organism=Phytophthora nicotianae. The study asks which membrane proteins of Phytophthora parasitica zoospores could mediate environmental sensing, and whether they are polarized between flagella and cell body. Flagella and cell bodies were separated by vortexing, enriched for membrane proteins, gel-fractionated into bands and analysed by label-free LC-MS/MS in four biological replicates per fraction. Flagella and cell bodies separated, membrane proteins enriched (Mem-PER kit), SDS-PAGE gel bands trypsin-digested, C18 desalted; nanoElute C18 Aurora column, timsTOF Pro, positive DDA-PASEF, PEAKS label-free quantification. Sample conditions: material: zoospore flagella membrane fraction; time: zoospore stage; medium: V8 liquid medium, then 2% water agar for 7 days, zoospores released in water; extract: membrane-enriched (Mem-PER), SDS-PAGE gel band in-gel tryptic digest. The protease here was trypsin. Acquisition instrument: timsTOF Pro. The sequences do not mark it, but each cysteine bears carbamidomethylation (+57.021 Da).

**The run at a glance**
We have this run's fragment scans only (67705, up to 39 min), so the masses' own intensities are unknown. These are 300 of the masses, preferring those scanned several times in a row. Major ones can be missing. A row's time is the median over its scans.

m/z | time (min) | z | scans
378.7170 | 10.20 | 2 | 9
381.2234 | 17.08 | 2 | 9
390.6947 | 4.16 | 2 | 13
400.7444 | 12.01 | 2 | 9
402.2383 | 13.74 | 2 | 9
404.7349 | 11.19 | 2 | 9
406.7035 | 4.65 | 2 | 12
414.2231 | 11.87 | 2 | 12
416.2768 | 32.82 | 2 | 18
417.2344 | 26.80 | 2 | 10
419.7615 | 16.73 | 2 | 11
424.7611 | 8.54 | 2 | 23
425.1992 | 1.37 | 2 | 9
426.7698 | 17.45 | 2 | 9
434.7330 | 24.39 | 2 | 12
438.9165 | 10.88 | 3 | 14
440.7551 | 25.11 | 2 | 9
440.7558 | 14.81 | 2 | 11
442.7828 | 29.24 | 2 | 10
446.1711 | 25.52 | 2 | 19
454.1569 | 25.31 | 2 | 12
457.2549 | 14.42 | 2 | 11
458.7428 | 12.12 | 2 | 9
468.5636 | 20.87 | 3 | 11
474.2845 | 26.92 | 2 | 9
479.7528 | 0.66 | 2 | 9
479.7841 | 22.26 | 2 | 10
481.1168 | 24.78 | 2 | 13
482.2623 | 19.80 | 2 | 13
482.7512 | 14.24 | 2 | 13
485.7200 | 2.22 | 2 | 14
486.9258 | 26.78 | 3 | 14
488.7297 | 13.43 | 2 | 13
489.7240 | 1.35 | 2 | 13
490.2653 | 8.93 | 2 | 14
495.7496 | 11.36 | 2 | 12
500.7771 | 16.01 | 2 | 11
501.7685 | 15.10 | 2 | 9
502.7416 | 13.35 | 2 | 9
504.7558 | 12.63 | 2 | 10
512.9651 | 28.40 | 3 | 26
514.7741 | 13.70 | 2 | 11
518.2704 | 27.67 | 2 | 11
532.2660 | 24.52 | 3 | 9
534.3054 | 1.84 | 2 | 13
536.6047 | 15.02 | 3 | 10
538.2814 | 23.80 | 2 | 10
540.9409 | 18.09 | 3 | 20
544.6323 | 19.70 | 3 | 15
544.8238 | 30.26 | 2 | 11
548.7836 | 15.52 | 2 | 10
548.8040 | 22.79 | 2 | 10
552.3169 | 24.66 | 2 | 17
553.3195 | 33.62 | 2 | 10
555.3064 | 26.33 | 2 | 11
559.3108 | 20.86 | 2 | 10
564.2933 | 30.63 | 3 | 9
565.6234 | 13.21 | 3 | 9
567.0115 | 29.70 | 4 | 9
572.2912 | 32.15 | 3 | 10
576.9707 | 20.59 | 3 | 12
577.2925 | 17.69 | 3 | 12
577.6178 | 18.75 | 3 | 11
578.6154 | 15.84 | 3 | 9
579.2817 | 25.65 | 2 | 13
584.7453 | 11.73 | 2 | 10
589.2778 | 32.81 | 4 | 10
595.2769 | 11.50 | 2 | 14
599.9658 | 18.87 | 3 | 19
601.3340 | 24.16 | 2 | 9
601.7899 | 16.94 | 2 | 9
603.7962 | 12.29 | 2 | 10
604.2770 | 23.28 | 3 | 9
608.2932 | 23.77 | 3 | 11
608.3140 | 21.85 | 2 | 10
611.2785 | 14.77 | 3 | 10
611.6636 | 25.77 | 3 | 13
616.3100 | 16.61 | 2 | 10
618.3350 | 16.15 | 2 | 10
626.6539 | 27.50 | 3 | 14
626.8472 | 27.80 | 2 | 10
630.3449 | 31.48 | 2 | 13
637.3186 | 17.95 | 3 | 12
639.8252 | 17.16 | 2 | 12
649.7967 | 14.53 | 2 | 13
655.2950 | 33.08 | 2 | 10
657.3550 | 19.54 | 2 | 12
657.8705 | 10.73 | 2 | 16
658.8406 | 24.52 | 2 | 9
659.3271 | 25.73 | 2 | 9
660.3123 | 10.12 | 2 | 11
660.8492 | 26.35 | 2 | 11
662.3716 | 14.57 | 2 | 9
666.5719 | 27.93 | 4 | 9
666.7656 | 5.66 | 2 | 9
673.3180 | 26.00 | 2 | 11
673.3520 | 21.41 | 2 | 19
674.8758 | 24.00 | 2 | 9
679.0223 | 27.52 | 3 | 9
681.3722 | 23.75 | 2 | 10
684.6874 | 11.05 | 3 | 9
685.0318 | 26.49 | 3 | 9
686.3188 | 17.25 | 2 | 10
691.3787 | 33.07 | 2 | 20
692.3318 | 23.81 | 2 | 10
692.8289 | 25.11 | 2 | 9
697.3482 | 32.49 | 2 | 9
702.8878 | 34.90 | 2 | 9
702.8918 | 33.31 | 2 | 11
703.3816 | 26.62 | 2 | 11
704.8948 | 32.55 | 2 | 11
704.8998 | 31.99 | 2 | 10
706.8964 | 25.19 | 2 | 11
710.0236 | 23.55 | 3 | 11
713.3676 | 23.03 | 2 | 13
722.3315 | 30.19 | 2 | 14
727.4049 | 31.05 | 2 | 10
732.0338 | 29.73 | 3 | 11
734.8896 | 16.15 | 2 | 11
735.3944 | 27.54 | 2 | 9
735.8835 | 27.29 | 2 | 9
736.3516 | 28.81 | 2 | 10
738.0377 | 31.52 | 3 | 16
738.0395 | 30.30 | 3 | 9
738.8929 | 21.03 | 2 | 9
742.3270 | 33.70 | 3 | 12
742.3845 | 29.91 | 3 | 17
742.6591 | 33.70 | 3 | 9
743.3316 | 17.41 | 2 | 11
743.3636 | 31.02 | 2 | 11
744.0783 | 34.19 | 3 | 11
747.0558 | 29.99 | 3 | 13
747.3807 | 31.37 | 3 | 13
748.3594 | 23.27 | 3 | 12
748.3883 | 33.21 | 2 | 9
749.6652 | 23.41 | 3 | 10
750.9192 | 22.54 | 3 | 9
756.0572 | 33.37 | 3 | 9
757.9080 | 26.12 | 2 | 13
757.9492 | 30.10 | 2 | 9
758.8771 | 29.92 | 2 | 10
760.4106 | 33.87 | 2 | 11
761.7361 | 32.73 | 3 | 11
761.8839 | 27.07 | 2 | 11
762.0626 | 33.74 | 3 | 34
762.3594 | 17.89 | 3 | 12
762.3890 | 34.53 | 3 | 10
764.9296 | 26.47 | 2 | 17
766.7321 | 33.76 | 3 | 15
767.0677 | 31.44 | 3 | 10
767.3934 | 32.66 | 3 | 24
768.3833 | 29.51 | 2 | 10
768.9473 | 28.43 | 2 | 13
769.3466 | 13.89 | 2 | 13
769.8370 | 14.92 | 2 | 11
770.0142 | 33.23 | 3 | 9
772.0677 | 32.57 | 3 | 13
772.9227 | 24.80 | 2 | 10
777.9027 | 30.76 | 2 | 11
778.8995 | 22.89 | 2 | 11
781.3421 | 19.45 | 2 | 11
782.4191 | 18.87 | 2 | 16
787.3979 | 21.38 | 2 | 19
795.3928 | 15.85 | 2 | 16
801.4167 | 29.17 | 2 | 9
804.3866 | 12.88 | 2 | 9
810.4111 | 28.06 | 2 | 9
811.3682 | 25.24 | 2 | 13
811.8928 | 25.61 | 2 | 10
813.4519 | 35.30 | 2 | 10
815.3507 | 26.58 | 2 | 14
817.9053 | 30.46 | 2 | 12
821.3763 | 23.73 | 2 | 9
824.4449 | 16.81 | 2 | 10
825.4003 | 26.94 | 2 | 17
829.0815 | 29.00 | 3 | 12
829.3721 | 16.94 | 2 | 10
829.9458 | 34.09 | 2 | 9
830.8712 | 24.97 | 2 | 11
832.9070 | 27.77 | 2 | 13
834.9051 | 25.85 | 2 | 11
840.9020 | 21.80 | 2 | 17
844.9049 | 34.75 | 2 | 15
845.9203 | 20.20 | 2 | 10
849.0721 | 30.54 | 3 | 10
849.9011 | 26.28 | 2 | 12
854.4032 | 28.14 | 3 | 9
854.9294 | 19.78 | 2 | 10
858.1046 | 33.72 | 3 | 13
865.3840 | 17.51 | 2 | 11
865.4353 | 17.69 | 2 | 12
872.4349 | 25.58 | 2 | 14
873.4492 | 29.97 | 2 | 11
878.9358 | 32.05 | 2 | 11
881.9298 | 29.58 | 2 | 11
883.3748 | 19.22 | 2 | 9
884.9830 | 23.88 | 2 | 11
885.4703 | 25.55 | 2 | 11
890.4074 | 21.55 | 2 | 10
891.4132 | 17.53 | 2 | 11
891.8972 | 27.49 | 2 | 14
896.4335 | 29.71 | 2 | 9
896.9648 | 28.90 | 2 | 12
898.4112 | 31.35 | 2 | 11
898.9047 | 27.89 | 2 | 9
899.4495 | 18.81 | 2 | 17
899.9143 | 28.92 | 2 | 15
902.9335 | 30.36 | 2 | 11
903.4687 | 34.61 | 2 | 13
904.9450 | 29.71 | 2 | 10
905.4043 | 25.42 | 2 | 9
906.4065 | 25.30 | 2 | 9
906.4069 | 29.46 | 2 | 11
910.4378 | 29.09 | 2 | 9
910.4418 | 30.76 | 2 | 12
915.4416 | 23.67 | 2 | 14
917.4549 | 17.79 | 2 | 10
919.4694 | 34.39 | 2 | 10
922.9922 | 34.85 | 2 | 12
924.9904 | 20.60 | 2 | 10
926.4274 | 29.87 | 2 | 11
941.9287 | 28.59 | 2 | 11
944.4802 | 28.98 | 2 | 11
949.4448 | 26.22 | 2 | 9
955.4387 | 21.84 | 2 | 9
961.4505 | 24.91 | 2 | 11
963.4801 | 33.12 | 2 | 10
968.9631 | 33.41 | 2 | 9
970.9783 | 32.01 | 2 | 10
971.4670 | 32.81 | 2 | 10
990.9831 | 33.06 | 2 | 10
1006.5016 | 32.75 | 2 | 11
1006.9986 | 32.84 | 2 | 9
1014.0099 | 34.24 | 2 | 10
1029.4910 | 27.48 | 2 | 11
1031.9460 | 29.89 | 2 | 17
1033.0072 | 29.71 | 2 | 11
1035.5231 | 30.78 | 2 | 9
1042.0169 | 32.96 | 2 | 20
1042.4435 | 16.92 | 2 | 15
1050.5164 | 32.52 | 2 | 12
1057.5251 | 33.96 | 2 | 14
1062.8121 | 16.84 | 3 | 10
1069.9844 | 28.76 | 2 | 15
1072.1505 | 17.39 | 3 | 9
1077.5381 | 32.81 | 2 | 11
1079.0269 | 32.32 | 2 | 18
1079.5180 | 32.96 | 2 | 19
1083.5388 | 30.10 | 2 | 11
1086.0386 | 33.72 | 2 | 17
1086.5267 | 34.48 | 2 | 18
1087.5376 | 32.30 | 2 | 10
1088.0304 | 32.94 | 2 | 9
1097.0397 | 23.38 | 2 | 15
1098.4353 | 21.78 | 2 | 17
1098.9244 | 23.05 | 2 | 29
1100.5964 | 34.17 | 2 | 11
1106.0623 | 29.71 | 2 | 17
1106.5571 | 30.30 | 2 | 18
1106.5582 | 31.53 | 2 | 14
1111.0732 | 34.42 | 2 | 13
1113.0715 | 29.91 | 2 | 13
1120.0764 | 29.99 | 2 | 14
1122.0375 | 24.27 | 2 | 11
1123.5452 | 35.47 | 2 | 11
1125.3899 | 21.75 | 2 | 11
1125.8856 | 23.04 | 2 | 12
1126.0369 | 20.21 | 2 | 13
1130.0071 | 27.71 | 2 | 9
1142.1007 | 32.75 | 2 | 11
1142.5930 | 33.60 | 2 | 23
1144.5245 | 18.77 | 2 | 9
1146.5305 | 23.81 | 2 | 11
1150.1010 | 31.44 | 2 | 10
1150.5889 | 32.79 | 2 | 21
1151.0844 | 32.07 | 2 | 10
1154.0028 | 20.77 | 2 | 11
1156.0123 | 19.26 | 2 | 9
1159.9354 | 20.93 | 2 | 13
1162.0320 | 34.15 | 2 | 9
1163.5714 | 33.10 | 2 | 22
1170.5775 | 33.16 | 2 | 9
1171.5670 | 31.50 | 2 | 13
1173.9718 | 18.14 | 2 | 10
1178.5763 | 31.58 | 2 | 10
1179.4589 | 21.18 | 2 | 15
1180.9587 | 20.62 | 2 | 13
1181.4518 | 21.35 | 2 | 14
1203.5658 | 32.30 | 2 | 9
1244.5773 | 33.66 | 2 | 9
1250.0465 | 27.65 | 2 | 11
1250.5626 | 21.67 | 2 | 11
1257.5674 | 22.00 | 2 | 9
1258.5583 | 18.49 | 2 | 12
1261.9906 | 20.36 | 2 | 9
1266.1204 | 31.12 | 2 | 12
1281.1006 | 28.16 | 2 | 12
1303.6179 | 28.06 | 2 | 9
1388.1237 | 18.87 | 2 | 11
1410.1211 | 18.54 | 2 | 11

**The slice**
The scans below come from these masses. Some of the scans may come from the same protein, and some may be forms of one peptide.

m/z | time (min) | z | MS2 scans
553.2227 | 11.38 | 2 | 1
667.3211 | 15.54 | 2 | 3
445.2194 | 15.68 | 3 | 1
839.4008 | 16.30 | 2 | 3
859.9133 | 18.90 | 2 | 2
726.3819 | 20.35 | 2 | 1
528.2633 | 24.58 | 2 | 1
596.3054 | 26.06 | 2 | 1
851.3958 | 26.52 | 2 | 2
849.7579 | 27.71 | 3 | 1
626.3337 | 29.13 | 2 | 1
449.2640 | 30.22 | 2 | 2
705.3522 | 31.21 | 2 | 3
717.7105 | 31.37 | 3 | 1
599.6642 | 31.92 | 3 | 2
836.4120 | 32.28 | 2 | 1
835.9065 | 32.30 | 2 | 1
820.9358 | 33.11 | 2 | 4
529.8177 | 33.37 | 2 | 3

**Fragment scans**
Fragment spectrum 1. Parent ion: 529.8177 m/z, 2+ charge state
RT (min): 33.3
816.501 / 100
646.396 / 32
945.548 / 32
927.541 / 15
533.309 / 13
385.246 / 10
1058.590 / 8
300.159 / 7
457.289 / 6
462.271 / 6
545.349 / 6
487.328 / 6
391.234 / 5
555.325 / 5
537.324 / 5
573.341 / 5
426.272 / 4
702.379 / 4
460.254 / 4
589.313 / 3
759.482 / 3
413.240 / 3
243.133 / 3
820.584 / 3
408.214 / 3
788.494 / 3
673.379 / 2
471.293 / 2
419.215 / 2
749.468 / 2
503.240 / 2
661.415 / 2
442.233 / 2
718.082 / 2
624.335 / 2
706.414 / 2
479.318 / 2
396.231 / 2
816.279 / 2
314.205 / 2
What it could be:
1. LEGLLAAFPK	near certain, 98%
Source protein: Coatomer subunit delta (AM587_10004029, A0A0W8BXH1)
What each peak is:
243.13 → b2
300.16 → b3
385.25 → a4
391.23 → y3
413.24 → b4
462.27 → y4
533.31 → y5
646.40 → y6
759.48 → y7
816.50 → y8
927.54 → y9-H2O
945.55 → y9

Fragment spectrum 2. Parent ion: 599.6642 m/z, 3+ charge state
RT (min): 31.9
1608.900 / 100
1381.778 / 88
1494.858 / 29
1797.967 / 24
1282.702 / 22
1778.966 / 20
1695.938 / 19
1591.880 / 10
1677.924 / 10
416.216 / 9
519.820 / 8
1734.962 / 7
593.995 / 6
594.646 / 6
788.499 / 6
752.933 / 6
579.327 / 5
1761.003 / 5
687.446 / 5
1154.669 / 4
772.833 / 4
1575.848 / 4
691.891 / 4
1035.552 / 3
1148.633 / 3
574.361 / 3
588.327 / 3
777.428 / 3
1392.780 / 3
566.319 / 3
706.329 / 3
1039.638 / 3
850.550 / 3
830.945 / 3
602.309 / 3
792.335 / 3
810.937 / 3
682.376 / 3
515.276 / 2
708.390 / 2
What it could be:
1. TSNIVEDLHTIQVLSK	near certain, 99%
Source protein: Coatomer subunit delta (AM587_10004029, A0A0W8BXH1)
What each peak is:
416.22 → b4
515.28 → b5
519.82 → y9^2+
574.36 → y5
594.00 → p-NH3^3+
682.38 → y12-H2O^2+
687.45 → y6
788.50 → y7
1282.70 → y11
1381.78 → y12
1494.86 → y13
1591.88 → y14-NH3
1608.90 → y14
1677.92 → y15-H2O
1695.94 → y15

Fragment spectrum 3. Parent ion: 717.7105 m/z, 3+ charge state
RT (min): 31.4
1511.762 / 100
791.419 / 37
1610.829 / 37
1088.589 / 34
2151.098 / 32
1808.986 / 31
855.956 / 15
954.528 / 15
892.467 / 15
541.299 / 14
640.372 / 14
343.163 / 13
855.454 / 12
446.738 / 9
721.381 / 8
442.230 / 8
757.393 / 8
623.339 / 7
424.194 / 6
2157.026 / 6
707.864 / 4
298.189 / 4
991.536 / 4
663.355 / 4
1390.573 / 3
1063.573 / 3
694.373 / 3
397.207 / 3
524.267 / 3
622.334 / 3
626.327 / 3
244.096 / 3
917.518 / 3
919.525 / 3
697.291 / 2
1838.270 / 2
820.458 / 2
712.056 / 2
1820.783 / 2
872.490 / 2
What it could be:
1. NEVVVVPYYPVTPPVGEHR	near certain, 99%
Source protein: MOTHER of FT and TF 1 protein (AM587_10016224, A0A0W8BV30)
What each peak is:
244.10 → b2
343.16 → b3
424.19 → y3-NH3
442.23 → b4
446.74 → y8^2+
524.27 → b5-NH3
541.30 → b5
623.34 → b6-NH3
626.33 → y11^2+
640.37 → b6
694.37 → y6
707.86 → y12^2+
791.42 → y7
855.45 → y15^2+
855.96 → y15^2+ isotope
892.47 → y8
954.53 → y17^2+
991.54 → y9
1088.59 → y10
1511.76 → y13
1610.83 → y14
1808.99 → y16

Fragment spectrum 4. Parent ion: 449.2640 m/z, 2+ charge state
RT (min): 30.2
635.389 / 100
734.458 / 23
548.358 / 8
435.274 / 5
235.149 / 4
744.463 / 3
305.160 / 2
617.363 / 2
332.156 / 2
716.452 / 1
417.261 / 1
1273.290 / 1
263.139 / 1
What it could be:
1. YVSLLFR	near certain, 99%
Source protein: MOTHER of FT and TF 1 protein (AM587_10016224, A0A0W8BV30)
What each peak is:
263.14 → b2
305.16 → y2-NH3
417.26 → y3-H2O
435.27 → y3
548.36 → y4
635.39 → y5
716.45 → y6-H2O
734.46 → y6

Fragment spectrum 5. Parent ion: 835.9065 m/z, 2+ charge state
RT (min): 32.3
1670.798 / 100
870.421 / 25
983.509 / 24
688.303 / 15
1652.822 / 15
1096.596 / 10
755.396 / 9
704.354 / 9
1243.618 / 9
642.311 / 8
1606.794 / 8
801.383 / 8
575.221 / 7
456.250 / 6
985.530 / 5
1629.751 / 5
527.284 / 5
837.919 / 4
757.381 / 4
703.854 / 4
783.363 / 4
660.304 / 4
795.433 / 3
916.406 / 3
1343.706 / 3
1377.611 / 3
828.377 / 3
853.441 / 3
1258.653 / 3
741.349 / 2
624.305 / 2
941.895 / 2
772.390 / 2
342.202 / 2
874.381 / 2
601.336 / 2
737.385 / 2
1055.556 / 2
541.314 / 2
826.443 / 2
What it could be:
1. YTYM(ox)LIDIDAPDPK	near certain, 99%
Source protein: MOTHER of FT and TF 1 protein (AM587_10016224, A0A0W8BV30)
What each peak is:
342.20 → int(LID)
456.25 → y4
527.28 → y5
575.22 → b4
624.31 → y6-H2O
642.31 → y6
660.30 → a5
688.30 → b5
703.85 → y12^2+
737.39 → y7-H2O
755.40 → y7
783.36 → b6-H2O
801.38 → b6
870.42 → y8
916.41 → b7
983.51 → y9
1096.60 → y10
1243.62 → y11
1670.80 → p

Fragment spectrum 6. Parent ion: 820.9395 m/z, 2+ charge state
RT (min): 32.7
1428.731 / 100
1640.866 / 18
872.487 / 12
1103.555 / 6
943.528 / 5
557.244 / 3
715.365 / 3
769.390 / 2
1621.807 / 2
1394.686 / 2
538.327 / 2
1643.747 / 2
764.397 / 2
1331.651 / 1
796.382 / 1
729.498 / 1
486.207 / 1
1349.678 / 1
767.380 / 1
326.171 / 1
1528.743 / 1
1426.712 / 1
What it could be:
1. LVPDICAPLSEASIR	very likely, 90%
Source protein: Coatomer subunit delta (AM587_10004029, A0A0W8BXH1)
What each peak is:
326.17 → int(PDI)
486.21 → int(PDIC)
538.33 → b5
557.24 → int(PDICA)
764.40 → y14^2+
769.39 → b7
872.49 → y8
943.53 → y9
1103.56 → y10
1331.65 → y12
1428.73 → y13
1640.87 → p

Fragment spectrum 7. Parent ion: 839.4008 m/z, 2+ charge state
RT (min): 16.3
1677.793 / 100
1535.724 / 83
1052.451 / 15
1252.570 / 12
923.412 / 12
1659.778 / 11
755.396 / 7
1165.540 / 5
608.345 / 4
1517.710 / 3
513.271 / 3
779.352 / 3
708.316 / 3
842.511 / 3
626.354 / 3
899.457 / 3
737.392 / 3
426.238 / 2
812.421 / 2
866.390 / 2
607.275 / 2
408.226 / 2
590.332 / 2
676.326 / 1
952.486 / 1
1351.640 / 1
What it could be:
1. AAPSVSIEGSATDSTER	near certain, 99%
Source protein: MOTHER of FT and TF 1 protein (AM587_10016224, A0A0W8BV30)
What each peak is:
408.23 → b5-H2O
426.24 → b5
513.27 → b6
607.28 → y5
608.35 → b7-H2O
626.35 → b7
676.33 → y13^2+
708.32 → y6
737.39 → b8-H2O
755.40 → b8
779.35 → y7
812.42 → b9
866.39 → y8
899.46 → b10
923.41 → y9
952.49 → b11-H2O
1052.45 → y10
1165.54 → y11
1252.57 → y12
1351.64 → y13
1517.71 → y15-H2O
1535.72 → y15
1677.79 → p

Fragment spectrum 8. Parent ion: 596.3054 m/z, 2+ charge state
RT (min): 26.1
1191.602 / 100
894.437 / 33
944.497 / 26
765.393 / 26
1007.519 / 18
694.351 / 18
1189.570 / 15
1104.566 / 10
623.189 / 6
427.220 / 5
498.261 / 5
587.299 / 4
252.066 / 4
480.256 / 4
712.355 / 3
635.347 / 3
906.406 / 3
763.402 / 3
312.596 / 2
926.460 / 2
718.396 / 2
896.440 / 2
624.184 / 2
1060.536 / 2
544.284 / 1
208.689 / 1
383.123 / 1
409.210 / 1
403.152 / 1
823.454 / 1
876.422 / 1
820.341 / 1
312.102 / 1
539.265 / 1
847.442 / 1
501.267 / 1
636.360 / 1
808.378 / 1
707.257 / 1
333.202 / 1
What it could be:
1. SPIEAVDFTGR	near certain, 99%
Source protein: Drug/Metabolite Transporter (DMT) Superfamily (AM587_10014901, A0A0W8C3J7)
What each peak is:
409.21 → b4-H2O
427.22 → b4
480.26 → y4
498.26 → b5
544.28 → y10-NH3^2+
587.30 → p-H2O^2+
694.35 → y6
712.36 → b7
765.39 → y7
876.42 → y8-H2O
894.44 → y8
1007.52 → y9
1104.57 → y10
1191.60 → p
Likely co-fragmented peptide: FTPEDTELLK, charge 2, m/z 596.81; its peaks: y6 718.40, b7 820.34, y7 847.44, y8 944.50

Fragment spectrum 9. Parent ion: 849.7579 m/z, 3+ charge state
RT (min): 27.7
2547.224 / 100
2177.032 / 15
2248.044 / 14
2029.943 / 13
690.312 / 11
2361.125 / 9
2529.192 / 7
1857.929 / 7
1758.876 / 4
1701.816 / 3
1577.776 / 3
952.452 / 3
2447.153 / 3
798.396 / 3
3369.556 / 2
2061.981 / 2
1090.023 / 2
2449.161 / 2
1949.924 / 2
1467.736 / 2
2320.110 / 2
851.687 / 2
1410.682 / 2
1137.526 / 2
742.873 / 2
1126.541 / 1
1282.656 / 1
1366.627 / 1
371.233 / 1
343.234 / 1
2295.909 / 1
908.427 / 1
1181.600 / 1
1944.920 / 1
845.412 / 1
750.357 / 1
What it could be:
1. VSIAFSQDHPVTQGQYVPMDEAK	very likely, 90%
Source protein: MOTHER of FT and TF 1 protein (AM587_10016224, A0A0W8BV30)
What each peak is:
343.23 → a4
371.23 → b4
690.31 → y6
798.40 → b15^2+
952.45 → y8
1137.53 → y10
1181.60 → b11
1282.66 → b12
1366.63 → y12
1410.68 → b13
1467.74 → b14
1577.78 → b15-H2O
1758.88 → b16
1857.93 → b17
2029.94 → y18
2177.03 → y19
2248.04 → y20
2361.13 → y21
2547.22 → p

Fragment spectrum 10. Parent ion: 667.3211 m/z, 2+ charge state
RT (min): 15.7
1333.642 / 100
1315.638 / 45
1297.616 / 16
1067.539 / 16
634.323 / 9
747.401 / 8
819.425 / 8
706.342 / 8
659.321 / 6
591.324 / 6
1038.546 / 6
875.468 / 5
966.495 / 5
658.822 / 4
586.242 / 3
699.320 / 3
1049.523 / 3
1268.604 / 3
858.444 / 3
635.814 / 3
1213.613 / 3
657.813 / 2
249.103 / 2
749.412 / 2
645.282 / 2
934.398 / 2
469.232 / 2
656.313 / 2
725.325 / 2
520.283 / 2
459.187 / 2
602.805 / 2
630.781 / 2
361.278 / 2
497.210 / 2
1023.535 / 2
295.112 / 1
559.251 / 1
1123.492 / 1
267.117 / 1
What it could be:
1. EHTFIDTESVR	near certain, 99%
Source protein: Coatomer subunit delta (AM587_10004029, A0A0W8BXH1)
What each peak is:
249.10 → b2-H2O
602.81 → y10^2+
706.34 → y6
725.33 → b6-H2O
819.43 → y7
966.50 → y8
1049.52 → y9-H2O
1067.54 → y9
1333.64 → p
Likely co-fragmented peptide: M(ox)FYQLSQNASK, charge 2, m/z 666.82; its peaks: b2 295.11, y6 634.32, b5 699.32, y7 747.40, y8 875.47

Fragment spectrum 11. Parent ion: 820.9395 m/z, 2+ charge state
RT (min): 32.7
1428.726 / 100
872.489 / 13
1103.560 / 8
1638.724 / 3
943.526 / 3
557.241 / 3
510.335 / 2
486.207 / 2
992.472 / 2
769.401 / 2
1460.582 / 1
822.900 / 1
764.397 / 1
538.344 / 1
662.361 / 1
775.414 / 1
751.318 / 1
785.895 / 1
The same precursor as scan 6 and at about the same time. Shared peaks include scan 6's b7, y8, y9, y10, y13 and y14^2+.
What it could be:
1. LVPDICAPLSEASIR	very likely, 90%
Source protein: Coatomer subunit delta (AM587_10004029, A0A0W8BXH1)
What each peak is:
486.21 → int(PDIC)
557.24 → int(PDICA)
764.40 → y14^2+
769.40 → b7
872.49 → y8
943.53 → y9
1103.56 → y10
1428.73 → y13

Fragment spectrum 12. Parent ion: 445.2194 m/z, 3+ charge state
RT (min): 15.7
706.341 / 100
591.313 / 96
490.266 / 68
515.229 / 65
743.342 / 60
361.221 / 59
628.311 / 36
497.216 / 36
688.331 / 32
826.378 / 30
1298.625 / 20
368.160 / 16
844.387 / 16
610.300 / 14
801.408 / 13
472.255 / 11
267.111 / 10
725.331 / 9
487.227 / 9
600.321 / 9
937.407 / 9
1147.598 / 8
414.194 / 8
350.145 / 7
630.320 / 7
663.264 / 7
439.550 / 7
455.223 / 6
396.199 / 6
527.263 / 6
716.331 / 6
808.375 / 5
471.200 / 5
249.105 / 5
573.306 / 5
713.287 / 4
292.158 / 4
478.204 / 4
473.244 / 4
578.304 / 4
What it could be:
1. EHTFIDTESVR	near certain, 99%
Source protein: Coatomer subunit delta (AM587_10004029, A0A0W8BXH1)
What each peak is:
267.11 → b2
350.15 → b3-H2O
361.22 → y3
368.16 → b3
439.55 → p-NH3^3+
472.26 → y4-H2O
473.24 → y4-NH3
490.27 → y4
497.22 → b4-H2O
515.23 → b4
573.31 → y5-H2O
591.31 → y5
600.32 → a5
610.30 → b5-H2O
628.31 → b5
688.33 → y6-H2O
706.34 → y6
725.33 → b6-H2O
743.34 → b6
801.41 → y7-H2O
826.38 → b7-H2O
844.39 → b7

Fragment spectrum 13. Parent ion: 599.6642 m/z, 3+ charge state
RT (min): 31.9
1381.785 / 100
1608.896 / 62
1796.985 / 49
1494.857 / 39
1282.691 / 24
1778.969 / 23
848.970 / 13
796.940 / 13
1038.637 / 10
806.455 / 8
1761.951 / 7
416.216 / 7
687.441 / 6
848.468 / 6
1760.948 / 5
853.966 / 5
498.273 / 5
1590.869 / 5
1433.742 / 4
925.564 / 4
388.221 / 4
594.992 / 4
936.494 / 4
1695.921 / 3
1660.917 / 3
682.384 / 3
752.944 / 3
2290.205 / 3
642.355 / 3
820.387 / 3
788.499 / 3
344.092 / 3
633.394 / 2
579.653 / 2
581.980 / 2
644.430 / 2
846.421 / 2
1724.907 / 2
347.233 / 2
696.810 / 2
The same precursor as scan 2 and at about the same time. Recurring here: scan 2's b4, y6, y7, y11, y12, y13, y14 and y15.
What it could be:
1. TSNIVEDLHTIQVLSK	near certain, 99%
Source protein: Coatomer subunit delta (AM587_10004029, A0A0W8BXH1)
What each peak is:
347.23 → y3
388.22 → a4
416.22 → b4
682.38 → y12-H2O^2+
687.44 → y6
788.50 → y7
848.47 → y15^2+
925.56 → y8
1038.64 → y9
1282.69 → y11
1381.79 → y12
1433.74 → b13-NH3
1494.86 → y13
1590.87 → y14-H2O
1608.90 → y14
1695.92 → y15
1796.99 → p

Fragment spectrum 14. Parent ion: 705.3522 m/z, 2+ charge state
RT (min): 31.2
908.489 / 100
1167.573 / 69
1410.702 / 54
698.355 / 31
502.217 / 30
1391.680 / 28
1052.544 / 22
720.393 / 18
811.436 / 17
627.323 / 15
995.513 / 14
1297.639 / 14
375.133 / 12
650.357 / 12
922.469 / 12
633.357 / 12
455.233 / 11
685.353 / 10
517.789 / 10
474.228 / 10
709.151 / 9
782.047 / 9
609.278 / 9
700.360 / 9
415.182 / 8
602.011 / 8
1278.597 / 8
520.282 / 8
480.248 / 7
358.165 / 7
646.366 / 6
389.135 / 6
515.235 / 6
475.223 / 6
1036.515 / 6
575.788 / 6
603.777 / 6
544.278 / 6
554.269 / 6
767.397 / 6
What it could be:
1. IEDGSPIAFGFEK	near certain, 99%
Source protein: Coatomer subunit delta (AM587_10004029, A0A0W8BXH1)
What each peak is:
358.17 → b3
389.14 → int(EDGS)
415.18 → b4
480.25 → y4
502.22 → b5
627.32 → y5
698.36 → y6
811.44 → y7
908.49 → y8
995.51 → y9
1052.54 → y10
1167.57 → y11
1278.60 → y12-H2O

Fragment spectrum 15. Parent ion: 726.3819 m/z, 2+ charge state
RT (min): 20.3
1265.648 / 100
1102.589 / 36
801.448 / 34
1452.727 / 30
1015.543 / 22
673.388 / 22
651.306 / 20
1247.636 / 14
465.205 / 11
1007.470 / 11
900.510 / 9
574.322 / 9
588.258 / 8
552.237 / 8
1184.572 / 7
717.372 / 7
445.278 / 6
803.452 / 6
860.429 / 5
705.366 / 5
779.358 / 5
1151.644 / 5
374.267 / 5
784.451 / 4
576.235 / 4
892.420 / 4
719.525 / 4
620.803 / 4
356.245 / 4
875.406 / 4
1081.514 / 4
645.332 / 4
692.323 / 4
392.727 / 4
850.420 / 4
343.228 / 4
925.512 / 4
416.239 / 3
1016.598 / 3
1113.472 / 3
What it could be:
1. SVYSDVQVEAVQK	very likely, 90%
Source protein: Coatomer subunit delta (AM587_10004029, A0A0W8BXH1)
What each peak is:
445.28 → y4
552.24 → b5
574.32 → y5
651.31 → b6
673.39 → y6
717.37 → p-H2O^2+
779.36 → b7
801.45 → y7
860.43 → b8-H2O
900.51 → y8
1007.47 → b9
1015.54 → y9
1102.59 → y10
1247.64 → y11-H2O
1265.65 → y11

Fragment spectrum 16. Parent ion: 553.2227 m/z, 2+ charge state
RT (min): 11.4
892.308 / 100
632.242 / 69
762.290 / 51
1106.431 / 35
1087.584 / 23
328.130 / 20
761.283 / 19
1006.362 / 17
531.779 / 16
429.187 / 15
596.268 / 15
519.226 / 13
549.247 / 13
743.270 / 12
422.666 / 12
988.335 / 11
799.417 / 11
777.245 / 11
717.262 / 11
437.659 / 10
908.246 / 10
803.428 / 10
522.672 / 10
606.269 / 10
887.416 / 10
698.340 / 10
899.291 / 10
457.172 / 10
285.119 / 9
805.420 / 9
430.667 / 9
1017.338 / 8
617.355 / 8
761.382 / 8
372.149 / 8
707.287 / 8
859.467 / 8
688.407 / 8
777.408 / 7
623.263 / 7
What it could be:
1. VNMEMESHE	near certain, 99%
Source protein: Coatomer subunit delta (AM587_10004029, A0A0W8BXH1)
What each peak is:
285.12 → y2
328.13 → b3-NH3
372.15 → y3
437.66 → y7-H2O^2+
457.17 → b4-NH3
632.24 → y5
717.26 → b6-NH3
743.27 → y6-H2O
761.28 → y6
892.31 → y7
988.34 → y8-H2O
1006.36 → y8

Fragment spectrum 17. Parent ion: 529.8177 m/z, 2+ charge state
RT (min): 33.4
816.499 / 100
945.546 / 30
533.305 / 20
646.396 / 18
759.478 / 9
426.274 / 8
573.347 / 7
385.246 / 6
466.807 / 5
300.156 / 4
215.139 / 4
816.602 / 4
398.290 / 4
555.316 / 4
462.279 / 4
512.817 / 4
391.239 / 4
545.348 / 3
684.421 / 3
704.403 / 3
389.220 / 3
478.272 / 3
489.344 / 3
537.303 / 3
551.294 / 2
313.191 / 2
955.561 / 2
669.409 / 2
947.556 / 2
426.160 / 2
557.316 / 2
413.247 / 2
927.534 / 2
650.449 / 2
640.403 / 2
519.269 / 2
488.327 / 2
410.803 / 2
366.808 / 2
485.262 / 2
The same precursor as scan 1 and at about the same time. Recurring here: scan 1's b4, y3, y4, y5, y6, y7, y8 and y9.
What it could be:
1. LEGLLAAFPK	near certain, 98%
Source protein: Coatomer subunit delta (AM587_10004029, A0A0W8BXH1)
What each peak is:
215.14 → a2
300.16 → b3
385.25 → a4
391.24 → y3
413.25 → b4
462.28 → y4
533.31 → y5
646.40 → y6
759.48 → y7
816.50 → y8
927.53 → y9-H2O
945.55 → y9

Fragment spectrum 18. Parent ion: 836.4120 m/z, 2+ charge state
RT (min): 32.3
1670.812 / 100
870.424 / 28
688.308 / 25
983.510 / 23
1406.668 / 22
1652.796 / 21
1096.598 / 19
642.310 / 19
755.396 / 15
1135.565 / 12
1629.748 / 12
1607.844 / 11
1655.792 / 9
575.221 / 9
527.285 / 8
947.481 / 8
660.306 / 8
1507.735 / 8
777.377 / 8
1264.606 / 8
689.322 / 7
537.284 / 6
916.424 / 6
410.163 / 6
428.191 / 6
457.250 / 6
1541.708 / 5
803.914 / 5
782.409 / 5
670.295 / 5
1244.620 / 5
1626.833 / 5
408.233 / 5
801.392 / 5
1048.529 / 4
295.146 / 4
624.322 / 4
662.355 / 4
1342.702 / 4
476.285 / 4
What it could be:
1. YTYM(ox)LIDIDAPDPK with an M+1 precursor	near certain, 99%
Source protein: MOTHER of FT and TF 1 protein (AM587_10016224, A0A0W8BV30)
What each peak is:
428.19 → b3
527.29 → y5
575.22 → b4
642.31 → y6
660.31 → a5
670.30 → b5-H2O
688.31 → b5
755.40 → y7
801.39 → b6
870.42 → y8
916.42 → b7
983.51 → y9
1096.60 → y10
1342.70 → y12-CH4SO
1406.67 → y12
1507.74 → y13
1670.81 → p

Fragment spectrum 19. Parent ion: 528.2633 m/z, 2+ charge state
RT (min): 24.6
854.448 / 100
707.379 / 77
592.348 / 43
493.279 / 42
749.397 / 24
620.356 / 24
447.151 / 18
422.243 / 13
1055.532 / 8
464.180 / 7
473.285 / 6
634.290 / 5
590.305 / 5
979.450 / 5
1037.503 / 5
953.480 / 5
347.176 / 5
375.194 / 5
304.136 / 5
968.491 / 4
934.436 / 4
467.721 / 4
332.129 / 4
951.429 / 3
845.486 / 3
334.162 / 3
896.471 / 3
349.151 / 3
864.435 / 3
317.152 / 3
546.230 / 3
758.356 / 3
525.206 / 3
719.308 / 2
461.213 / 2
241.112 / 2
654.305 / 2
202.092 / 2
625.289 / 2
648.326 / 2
What it could be:
1. SNFDVAGFAK	near certain, 99%
Source protein: MOTHER of FT and TF 1 protein (AM587_10016224, A0A0W8BV30)
What each peak is:
332.13 → b3-NH3
347.18 → int(AGFA)
349.15 → b3
422.24 → y4
447.15 → b4-NH3
464.18 → b4
493.28 → y5
546.23 → b5-NH3
592.35 → y6
634.29 → b6
707.38 → y7
854.45 → y8
968.49 → y9
Likely co-fragmented peptide: TGFEFAVQR, charge 2, m/z 527.77; its peaks: y4 473.29, y5 620.36, y6 749.40, y7 896.47

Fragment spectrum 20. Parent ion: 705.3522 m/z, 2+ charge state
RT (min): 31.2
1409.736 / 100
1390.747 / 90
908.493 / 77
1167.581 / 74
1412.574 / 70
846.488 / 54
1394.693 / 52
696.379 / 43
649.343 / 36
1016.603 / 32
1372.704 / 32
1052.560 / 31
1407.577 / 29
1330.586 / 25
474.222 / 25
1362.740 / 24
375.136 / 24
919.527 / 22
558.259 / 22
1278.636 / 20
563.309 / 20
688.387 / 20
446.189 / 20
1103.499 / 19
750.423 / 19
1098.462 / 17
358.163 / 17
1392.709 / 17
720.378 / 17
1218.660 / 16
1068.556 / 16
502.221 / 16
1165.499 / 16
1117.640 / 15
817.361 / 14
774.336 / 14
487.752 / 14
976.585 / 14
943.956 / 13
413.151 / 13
Same precursor as scan 14 and at about the same time. Shared peaks include scan 14's b3, b5, y8, y10 and y11.
What it could be:
1. IEDGSPIAFGFEK	very likely, 90%
Source protein: Coatomer subunit delta (AM587_10004029, A0A0W8BXH1)
What each peak is:
358.16 → b3
474.22 → a5
502.22 → b5
908.49 → y8
1052.56 → y10
1167.58 → y11
1278.64 → y12-H2O

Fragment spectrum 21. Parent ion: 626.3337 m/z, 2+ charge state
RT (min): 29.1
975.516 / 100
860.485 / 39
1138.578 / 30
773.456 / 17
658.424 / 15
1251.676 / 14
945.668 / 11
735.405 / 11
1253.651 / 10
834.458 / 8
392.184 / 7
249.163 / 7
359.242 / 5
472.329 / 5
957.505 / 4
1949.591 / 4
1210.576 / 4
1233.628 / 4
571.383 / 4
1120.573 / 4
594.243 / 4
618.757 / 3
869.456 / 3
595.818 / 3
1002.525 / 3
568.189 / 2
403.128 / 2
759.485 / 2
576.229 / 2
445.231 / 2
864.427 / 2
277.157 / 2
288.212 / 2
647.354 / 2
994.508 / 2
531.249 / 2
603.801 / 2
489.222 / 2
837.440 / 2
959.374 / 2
What it could be:
1. LYDSDSVLALR	near certain, 99%
Source protein: Coatomer subunit delta (AM587_10004029, A0A0W8BXH1)
What each peak is:
249.16 → a2
277.16 → b2
359.24 → y3
392.18 → b3
472.33 → y4
576.23 → b5-H2O
594.24 → b5
658.42 → y6
773.46 → y7
860.49 → y8
957.51 → y9-H2O
975.52 → y9
1120.57 → y10-H2O
1138.58 → y10

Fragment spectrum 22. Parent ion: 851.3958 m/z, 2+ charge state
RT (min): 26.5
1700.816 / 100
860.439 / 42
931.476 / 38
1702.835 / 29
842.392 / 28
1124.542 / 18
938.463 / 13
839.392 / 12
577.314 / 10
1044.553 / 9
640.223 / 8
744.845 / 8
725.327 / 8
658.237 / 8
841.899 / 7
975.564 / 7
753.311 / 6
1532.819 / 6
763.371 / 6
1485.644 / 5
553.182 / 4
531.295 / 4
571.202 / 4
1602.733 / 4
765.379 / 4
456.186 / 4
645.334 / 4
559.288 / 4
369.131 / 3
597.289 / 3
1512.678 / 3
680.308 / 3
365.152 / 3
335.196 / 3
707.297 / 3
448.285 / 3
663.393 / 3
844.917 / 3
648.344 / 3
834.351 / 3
What it could be:
1. (pyro)-QQESDSIAPDAELTSK	near certain, 99%
Source protein: MOTHER of FT and TF 1 protein (AM587_10016224, A0A0W8BV30)
What each peak is:
335.20 → y3
448.29 → y4
553.18 → b5-H2O
571.20 → b5
577.31 → y5
640.22 → b6-H2O
648.34 → y6
658.24 → b6
753.31 → b7-H2O
763.37 → y7
842.39 → p-H2O^2+
860.44 → y8
931.48 → y9
1044.55 → y10
Likely co-fragmented peptide: VLNSYWVNQDATYK, charge 2, m/z 850.92; its peaks: y5 597.29, y7 839.39, y8 938.46, y9 1124.54

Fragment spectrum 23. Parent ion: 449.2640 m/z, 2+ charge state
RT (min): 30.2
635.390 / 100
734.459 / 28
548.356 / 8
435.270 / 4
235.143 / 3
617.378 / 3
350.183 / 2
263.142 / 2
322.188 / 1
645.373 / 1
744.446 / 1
Same precursor as scan 4 and at about the same time. The peaks in common include scan 4's b2, y3, y4, y5 and y6.
What it could be:
1. YVSLLFR	near certain, 99%
Source protein: MOTHER of FT and TF 1 protein (AM587_10016224, A0A0W8BV30)
What each peak is:
235.14 → a2
263.14 → b2
322.19 → y2
435.27 → y3
548.36 → y4
617.38 → y5-H2O
635.39 → y5
734.46 → y6

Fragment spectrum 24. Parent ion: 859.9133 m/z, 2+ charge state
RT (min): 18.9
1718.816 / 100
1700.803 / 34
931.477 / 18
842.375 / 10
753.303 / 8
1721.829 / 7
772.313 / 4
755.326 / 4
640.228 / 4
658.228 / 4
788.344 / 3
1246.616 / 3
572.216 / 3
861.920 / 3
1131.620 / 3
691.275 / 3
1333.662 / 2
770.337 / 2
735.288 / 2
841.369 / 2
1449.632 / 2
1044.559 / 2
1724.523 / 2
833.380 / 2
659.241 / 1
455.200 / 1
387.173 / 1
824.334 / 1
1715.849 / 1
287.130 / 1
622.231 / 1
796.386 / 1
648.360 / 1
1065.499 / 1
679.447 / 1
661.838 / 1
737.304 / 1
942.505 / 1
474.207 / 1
What it could be:
1. QQESDSIAPDAELTSK	very likely, 90%
Source protein: MOTHER of FT and TF 1 protein (AM587_10016224, A0A0W8BV30)
What each peak is:
648.36 → y6
658.23 → b6-NH3
770.34 → b7-H2O
788.34 → b7
841.37 → b8-H2O
931.48 → y9
1044.56 → y10
1246.62 → y12
1333.66 → y13
1718.82 → p

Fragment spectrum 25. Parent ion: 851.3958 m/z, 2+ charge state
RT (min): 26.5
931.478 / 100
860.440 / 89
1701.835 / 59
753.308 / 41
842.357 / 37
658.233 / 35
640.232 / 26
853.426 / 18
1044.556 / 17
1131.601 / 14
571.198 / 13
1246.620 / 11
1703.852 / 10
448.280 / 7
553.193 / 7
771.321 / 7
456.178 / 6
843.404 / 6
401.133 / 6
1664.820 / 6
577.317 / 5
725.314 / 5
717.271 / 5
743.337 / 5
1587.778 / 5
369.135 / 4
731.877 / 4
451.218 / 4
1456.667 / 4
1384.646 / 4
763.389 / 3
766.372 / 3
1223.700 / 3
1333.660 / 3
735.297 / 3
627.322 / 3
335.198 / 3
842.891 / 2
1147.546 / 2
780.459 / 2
Same precursor as scan 22 and at about the same time. Recurring here: scan 22's b6, y3, y4, y5, y7, y8, y9 and y10.
What it could be:
1. (pyro)-QQESDSIAPDAELTSK	near certain, 99%
Source protein: MOTHER of FT and TF 1 protein (AM587_10016224, A0A0W8BV30)
What each peak is:
335.20 → y3
369.14 → b3
448.28 → y4
456.18 → b4
553.19 → b5-H2O
571.20 → b5
577.32 → y5
640.23 → b6-H2O
658.23 → b6
753.31 → b7-H2O
763.39 → y7
771.32 → b7
842.36 → b8
842.89 → p-NH3^2+
843.40 → y8-NH3
860.44 → y8
931.48 → y9
1044.56 → y10
1131.60 → y11
1246.62 → y12
1333.66 → y13

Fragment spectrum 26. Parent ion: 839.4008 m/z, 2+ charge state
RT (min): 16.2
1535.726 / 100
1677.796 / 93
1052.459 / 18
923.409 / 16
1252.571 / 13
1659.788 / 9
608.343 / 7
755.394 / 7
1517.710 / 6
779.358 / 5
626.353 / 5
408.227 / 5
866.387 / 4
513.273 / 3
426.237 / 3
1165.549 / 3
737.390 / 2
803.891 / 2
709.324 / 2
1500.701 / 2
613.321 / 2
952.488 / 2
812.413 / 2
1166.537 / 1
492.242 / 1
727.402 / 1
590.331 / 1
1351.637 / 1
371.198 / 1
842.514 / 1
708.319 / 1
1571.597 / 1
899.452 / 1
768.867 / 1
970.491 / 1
The same precursor as scan 7 and at about the same time. The peaks in common include scan 7's y7, y8, y9, y10, y11, y12, y13 and y15.
What it could be:
1. AAPSVSIEGSATDSTER	near certain, 99%
Source protein: MOTHER of FT and TF 1 protein (AM587_10016224, A0A0W8BV30)
What each peak is:
408.23 → b5-H2O
426.24 → b5
492.24 → y4
513.27 → b6
608.34 → b7-H2O
613.32 → int(PSVSIE)
626.35 → b7
708.32 → y6
727.40 → a8
737.39 → b8-H2O
755.39 → b8
779.36 → y7
803.89 → y16^2+
812.41 → b9
866.39 → y8
899.45 → b10
923.41 → y9
952.49 → b11-H2O
970.49 → b11
1052.46 → y10
1165.55 → y11
1252.57 → y12
1351.64 → y13
1517.71 → y15-H2O
1535.73 → y15
1677.80 → p

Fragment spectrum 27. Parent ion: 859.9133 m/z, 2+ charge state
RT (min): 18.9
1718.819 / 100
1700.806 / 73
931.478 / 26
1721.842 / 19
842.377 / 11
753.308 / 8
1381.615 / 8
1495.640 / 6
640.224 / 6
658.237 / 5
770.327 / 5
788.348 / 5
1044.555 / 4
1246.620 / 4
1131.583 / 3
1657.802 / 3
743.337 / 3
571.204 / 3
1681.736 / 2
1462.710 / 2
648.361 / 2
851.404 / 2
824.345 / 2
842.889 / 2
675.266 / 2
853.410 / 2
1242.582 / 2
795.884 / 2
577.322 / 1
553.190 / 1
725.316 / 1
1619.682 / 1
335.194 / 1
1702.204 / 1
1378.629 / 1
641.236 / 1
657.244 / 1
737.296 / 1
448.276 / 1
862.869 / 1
Same precursor as scan 24 and at about the same time. Shared peaks include scan 24's b7, y6, y9, y10 and y12.
What it could be:
1. QQESDSIAPDAELTSK	near certain, 98%
Source protein: MOTHER of FT and TF 1 protein (AM587_10016224, A0A0W8BV30)
What each peak is:
335.19 → y3
448.28 → y4
571.20 → b5-NH3
577.32 → y5
648.36 → y6
657.24 → b6-H2O
658.24 → b6-NH3
675.27 → b6
770.33 → b7-H2O
788.35 → b7
795.88 → y15^2+
851.40 → p-NH3^2+
931.48 → y9
1044.56 → y10
1131.58 → y11
1246.62 → y12
1462.71 → y14
1718.82 → p

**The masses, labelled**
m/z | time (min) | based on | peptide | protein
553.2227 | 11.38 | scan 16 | VNMEMESHE | Coatomer subunit delta (A0A0W8BXH1)
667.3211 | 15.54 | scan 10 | EHTFIDTESVR | Coatomer subunit delta (A0A0W8BXH1)
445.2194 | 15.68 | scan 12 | EHTFIDTESVR | Coatomer subunit delta (A0A0W8BXH1)
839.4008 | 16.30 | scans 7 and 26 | AAPSVSIEGSATDSTER | MOTHER of FT and TF 1 protein (A0A0W8BV30)
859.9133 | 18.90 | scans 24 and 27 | QQESDSIAPDAELTSK | MOTHER of FT and TF 1 protein (A0A0W8BV30)
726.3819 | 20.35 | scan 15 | SVYSDVQVEAVQK | Coatomer subunit delta (A0A0W8BXH1)
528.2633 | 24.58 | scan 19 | SNFDVAGFAK | MOTHER of FT and TF 1 protein (A0A0W8BV30)
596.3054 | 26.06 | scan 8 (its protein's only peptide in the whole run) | SPIEAVDFTGR | Drug/Metabolite Transporter (DMT) Superfamily (A0A0W8C3J7) (rests on one peptide)
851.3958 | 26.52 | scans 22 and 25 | (pyro)-QQESDSIAPDAELTSK | MOTHER of FT and TF 1 protein (A0A0W8BV30)
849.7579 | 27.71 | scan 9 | VSIAFSQDHPVTQGQYVPMDEAK | MOTHER of FT and TF 1 protein (A0A0W8BV30)
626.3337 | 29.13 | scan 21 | LYDSDSVLALR | Coatomer subunit delta (A0A0W8BXH1)
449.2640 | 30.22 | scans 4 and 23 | YVSLLFR | MOTHER of FT and TF 1 protein (A0A0W8BV30)
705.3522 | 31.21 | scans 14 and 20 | IEDGSPIAFGFEK | Coatomer subunit delta (A0A0W8BXH1)
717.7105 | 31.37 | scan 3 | NEVVVVPYYPVTPPVGEHR | MOTHER of FT and TF 1 protein (A0A0W8BV30)
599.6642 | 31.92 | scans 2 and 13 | TSNIVEDLHTIQVLSK | Coatomer subunit delta (A0A0W8BXH1)
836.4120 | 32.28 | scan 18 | YTYM(ox)LIDIDAPDPK with an M+1 precursor | MOTHER of FT and TF 1 protein (A0A0W8BV30)
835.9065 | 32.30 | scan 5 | YTYM(ox)LIDIDAPDPK | MOTHER of FT and TF 1 protein (A0A0W8BV30)
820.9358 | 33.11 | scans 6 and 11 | LVPDICAPLSEASIR | Coatomer subunit delta (A0A0W8BXH1)
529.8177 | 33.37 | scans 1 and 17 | LEGLLAAFPK | Coatomer subunit delta (A0A0W8BXH1)

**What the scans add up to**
- Scans 1, 2, 6, 10, 11, 12, 13, 14, 15, 16, 17, 20 and 21: 8 peptides of Coatomer subunit delta (AM587_10004029, A0A0W8BXH1). These scans cover residues 29-38, 46-56, 74-104, 134-142, 363-373 and 501-526 of its 536 residues.
- Scans 3, 4, 5, 7, 9, 18, 19, 22, 23, 24, 25, 26 and 27: 7 peptides of MOTHER of FT and TF 1 protein (AM587_10016224, A0A0W8BV30). These scans cover residues 518-571, 596-637 and 639-648 of its 669 residues.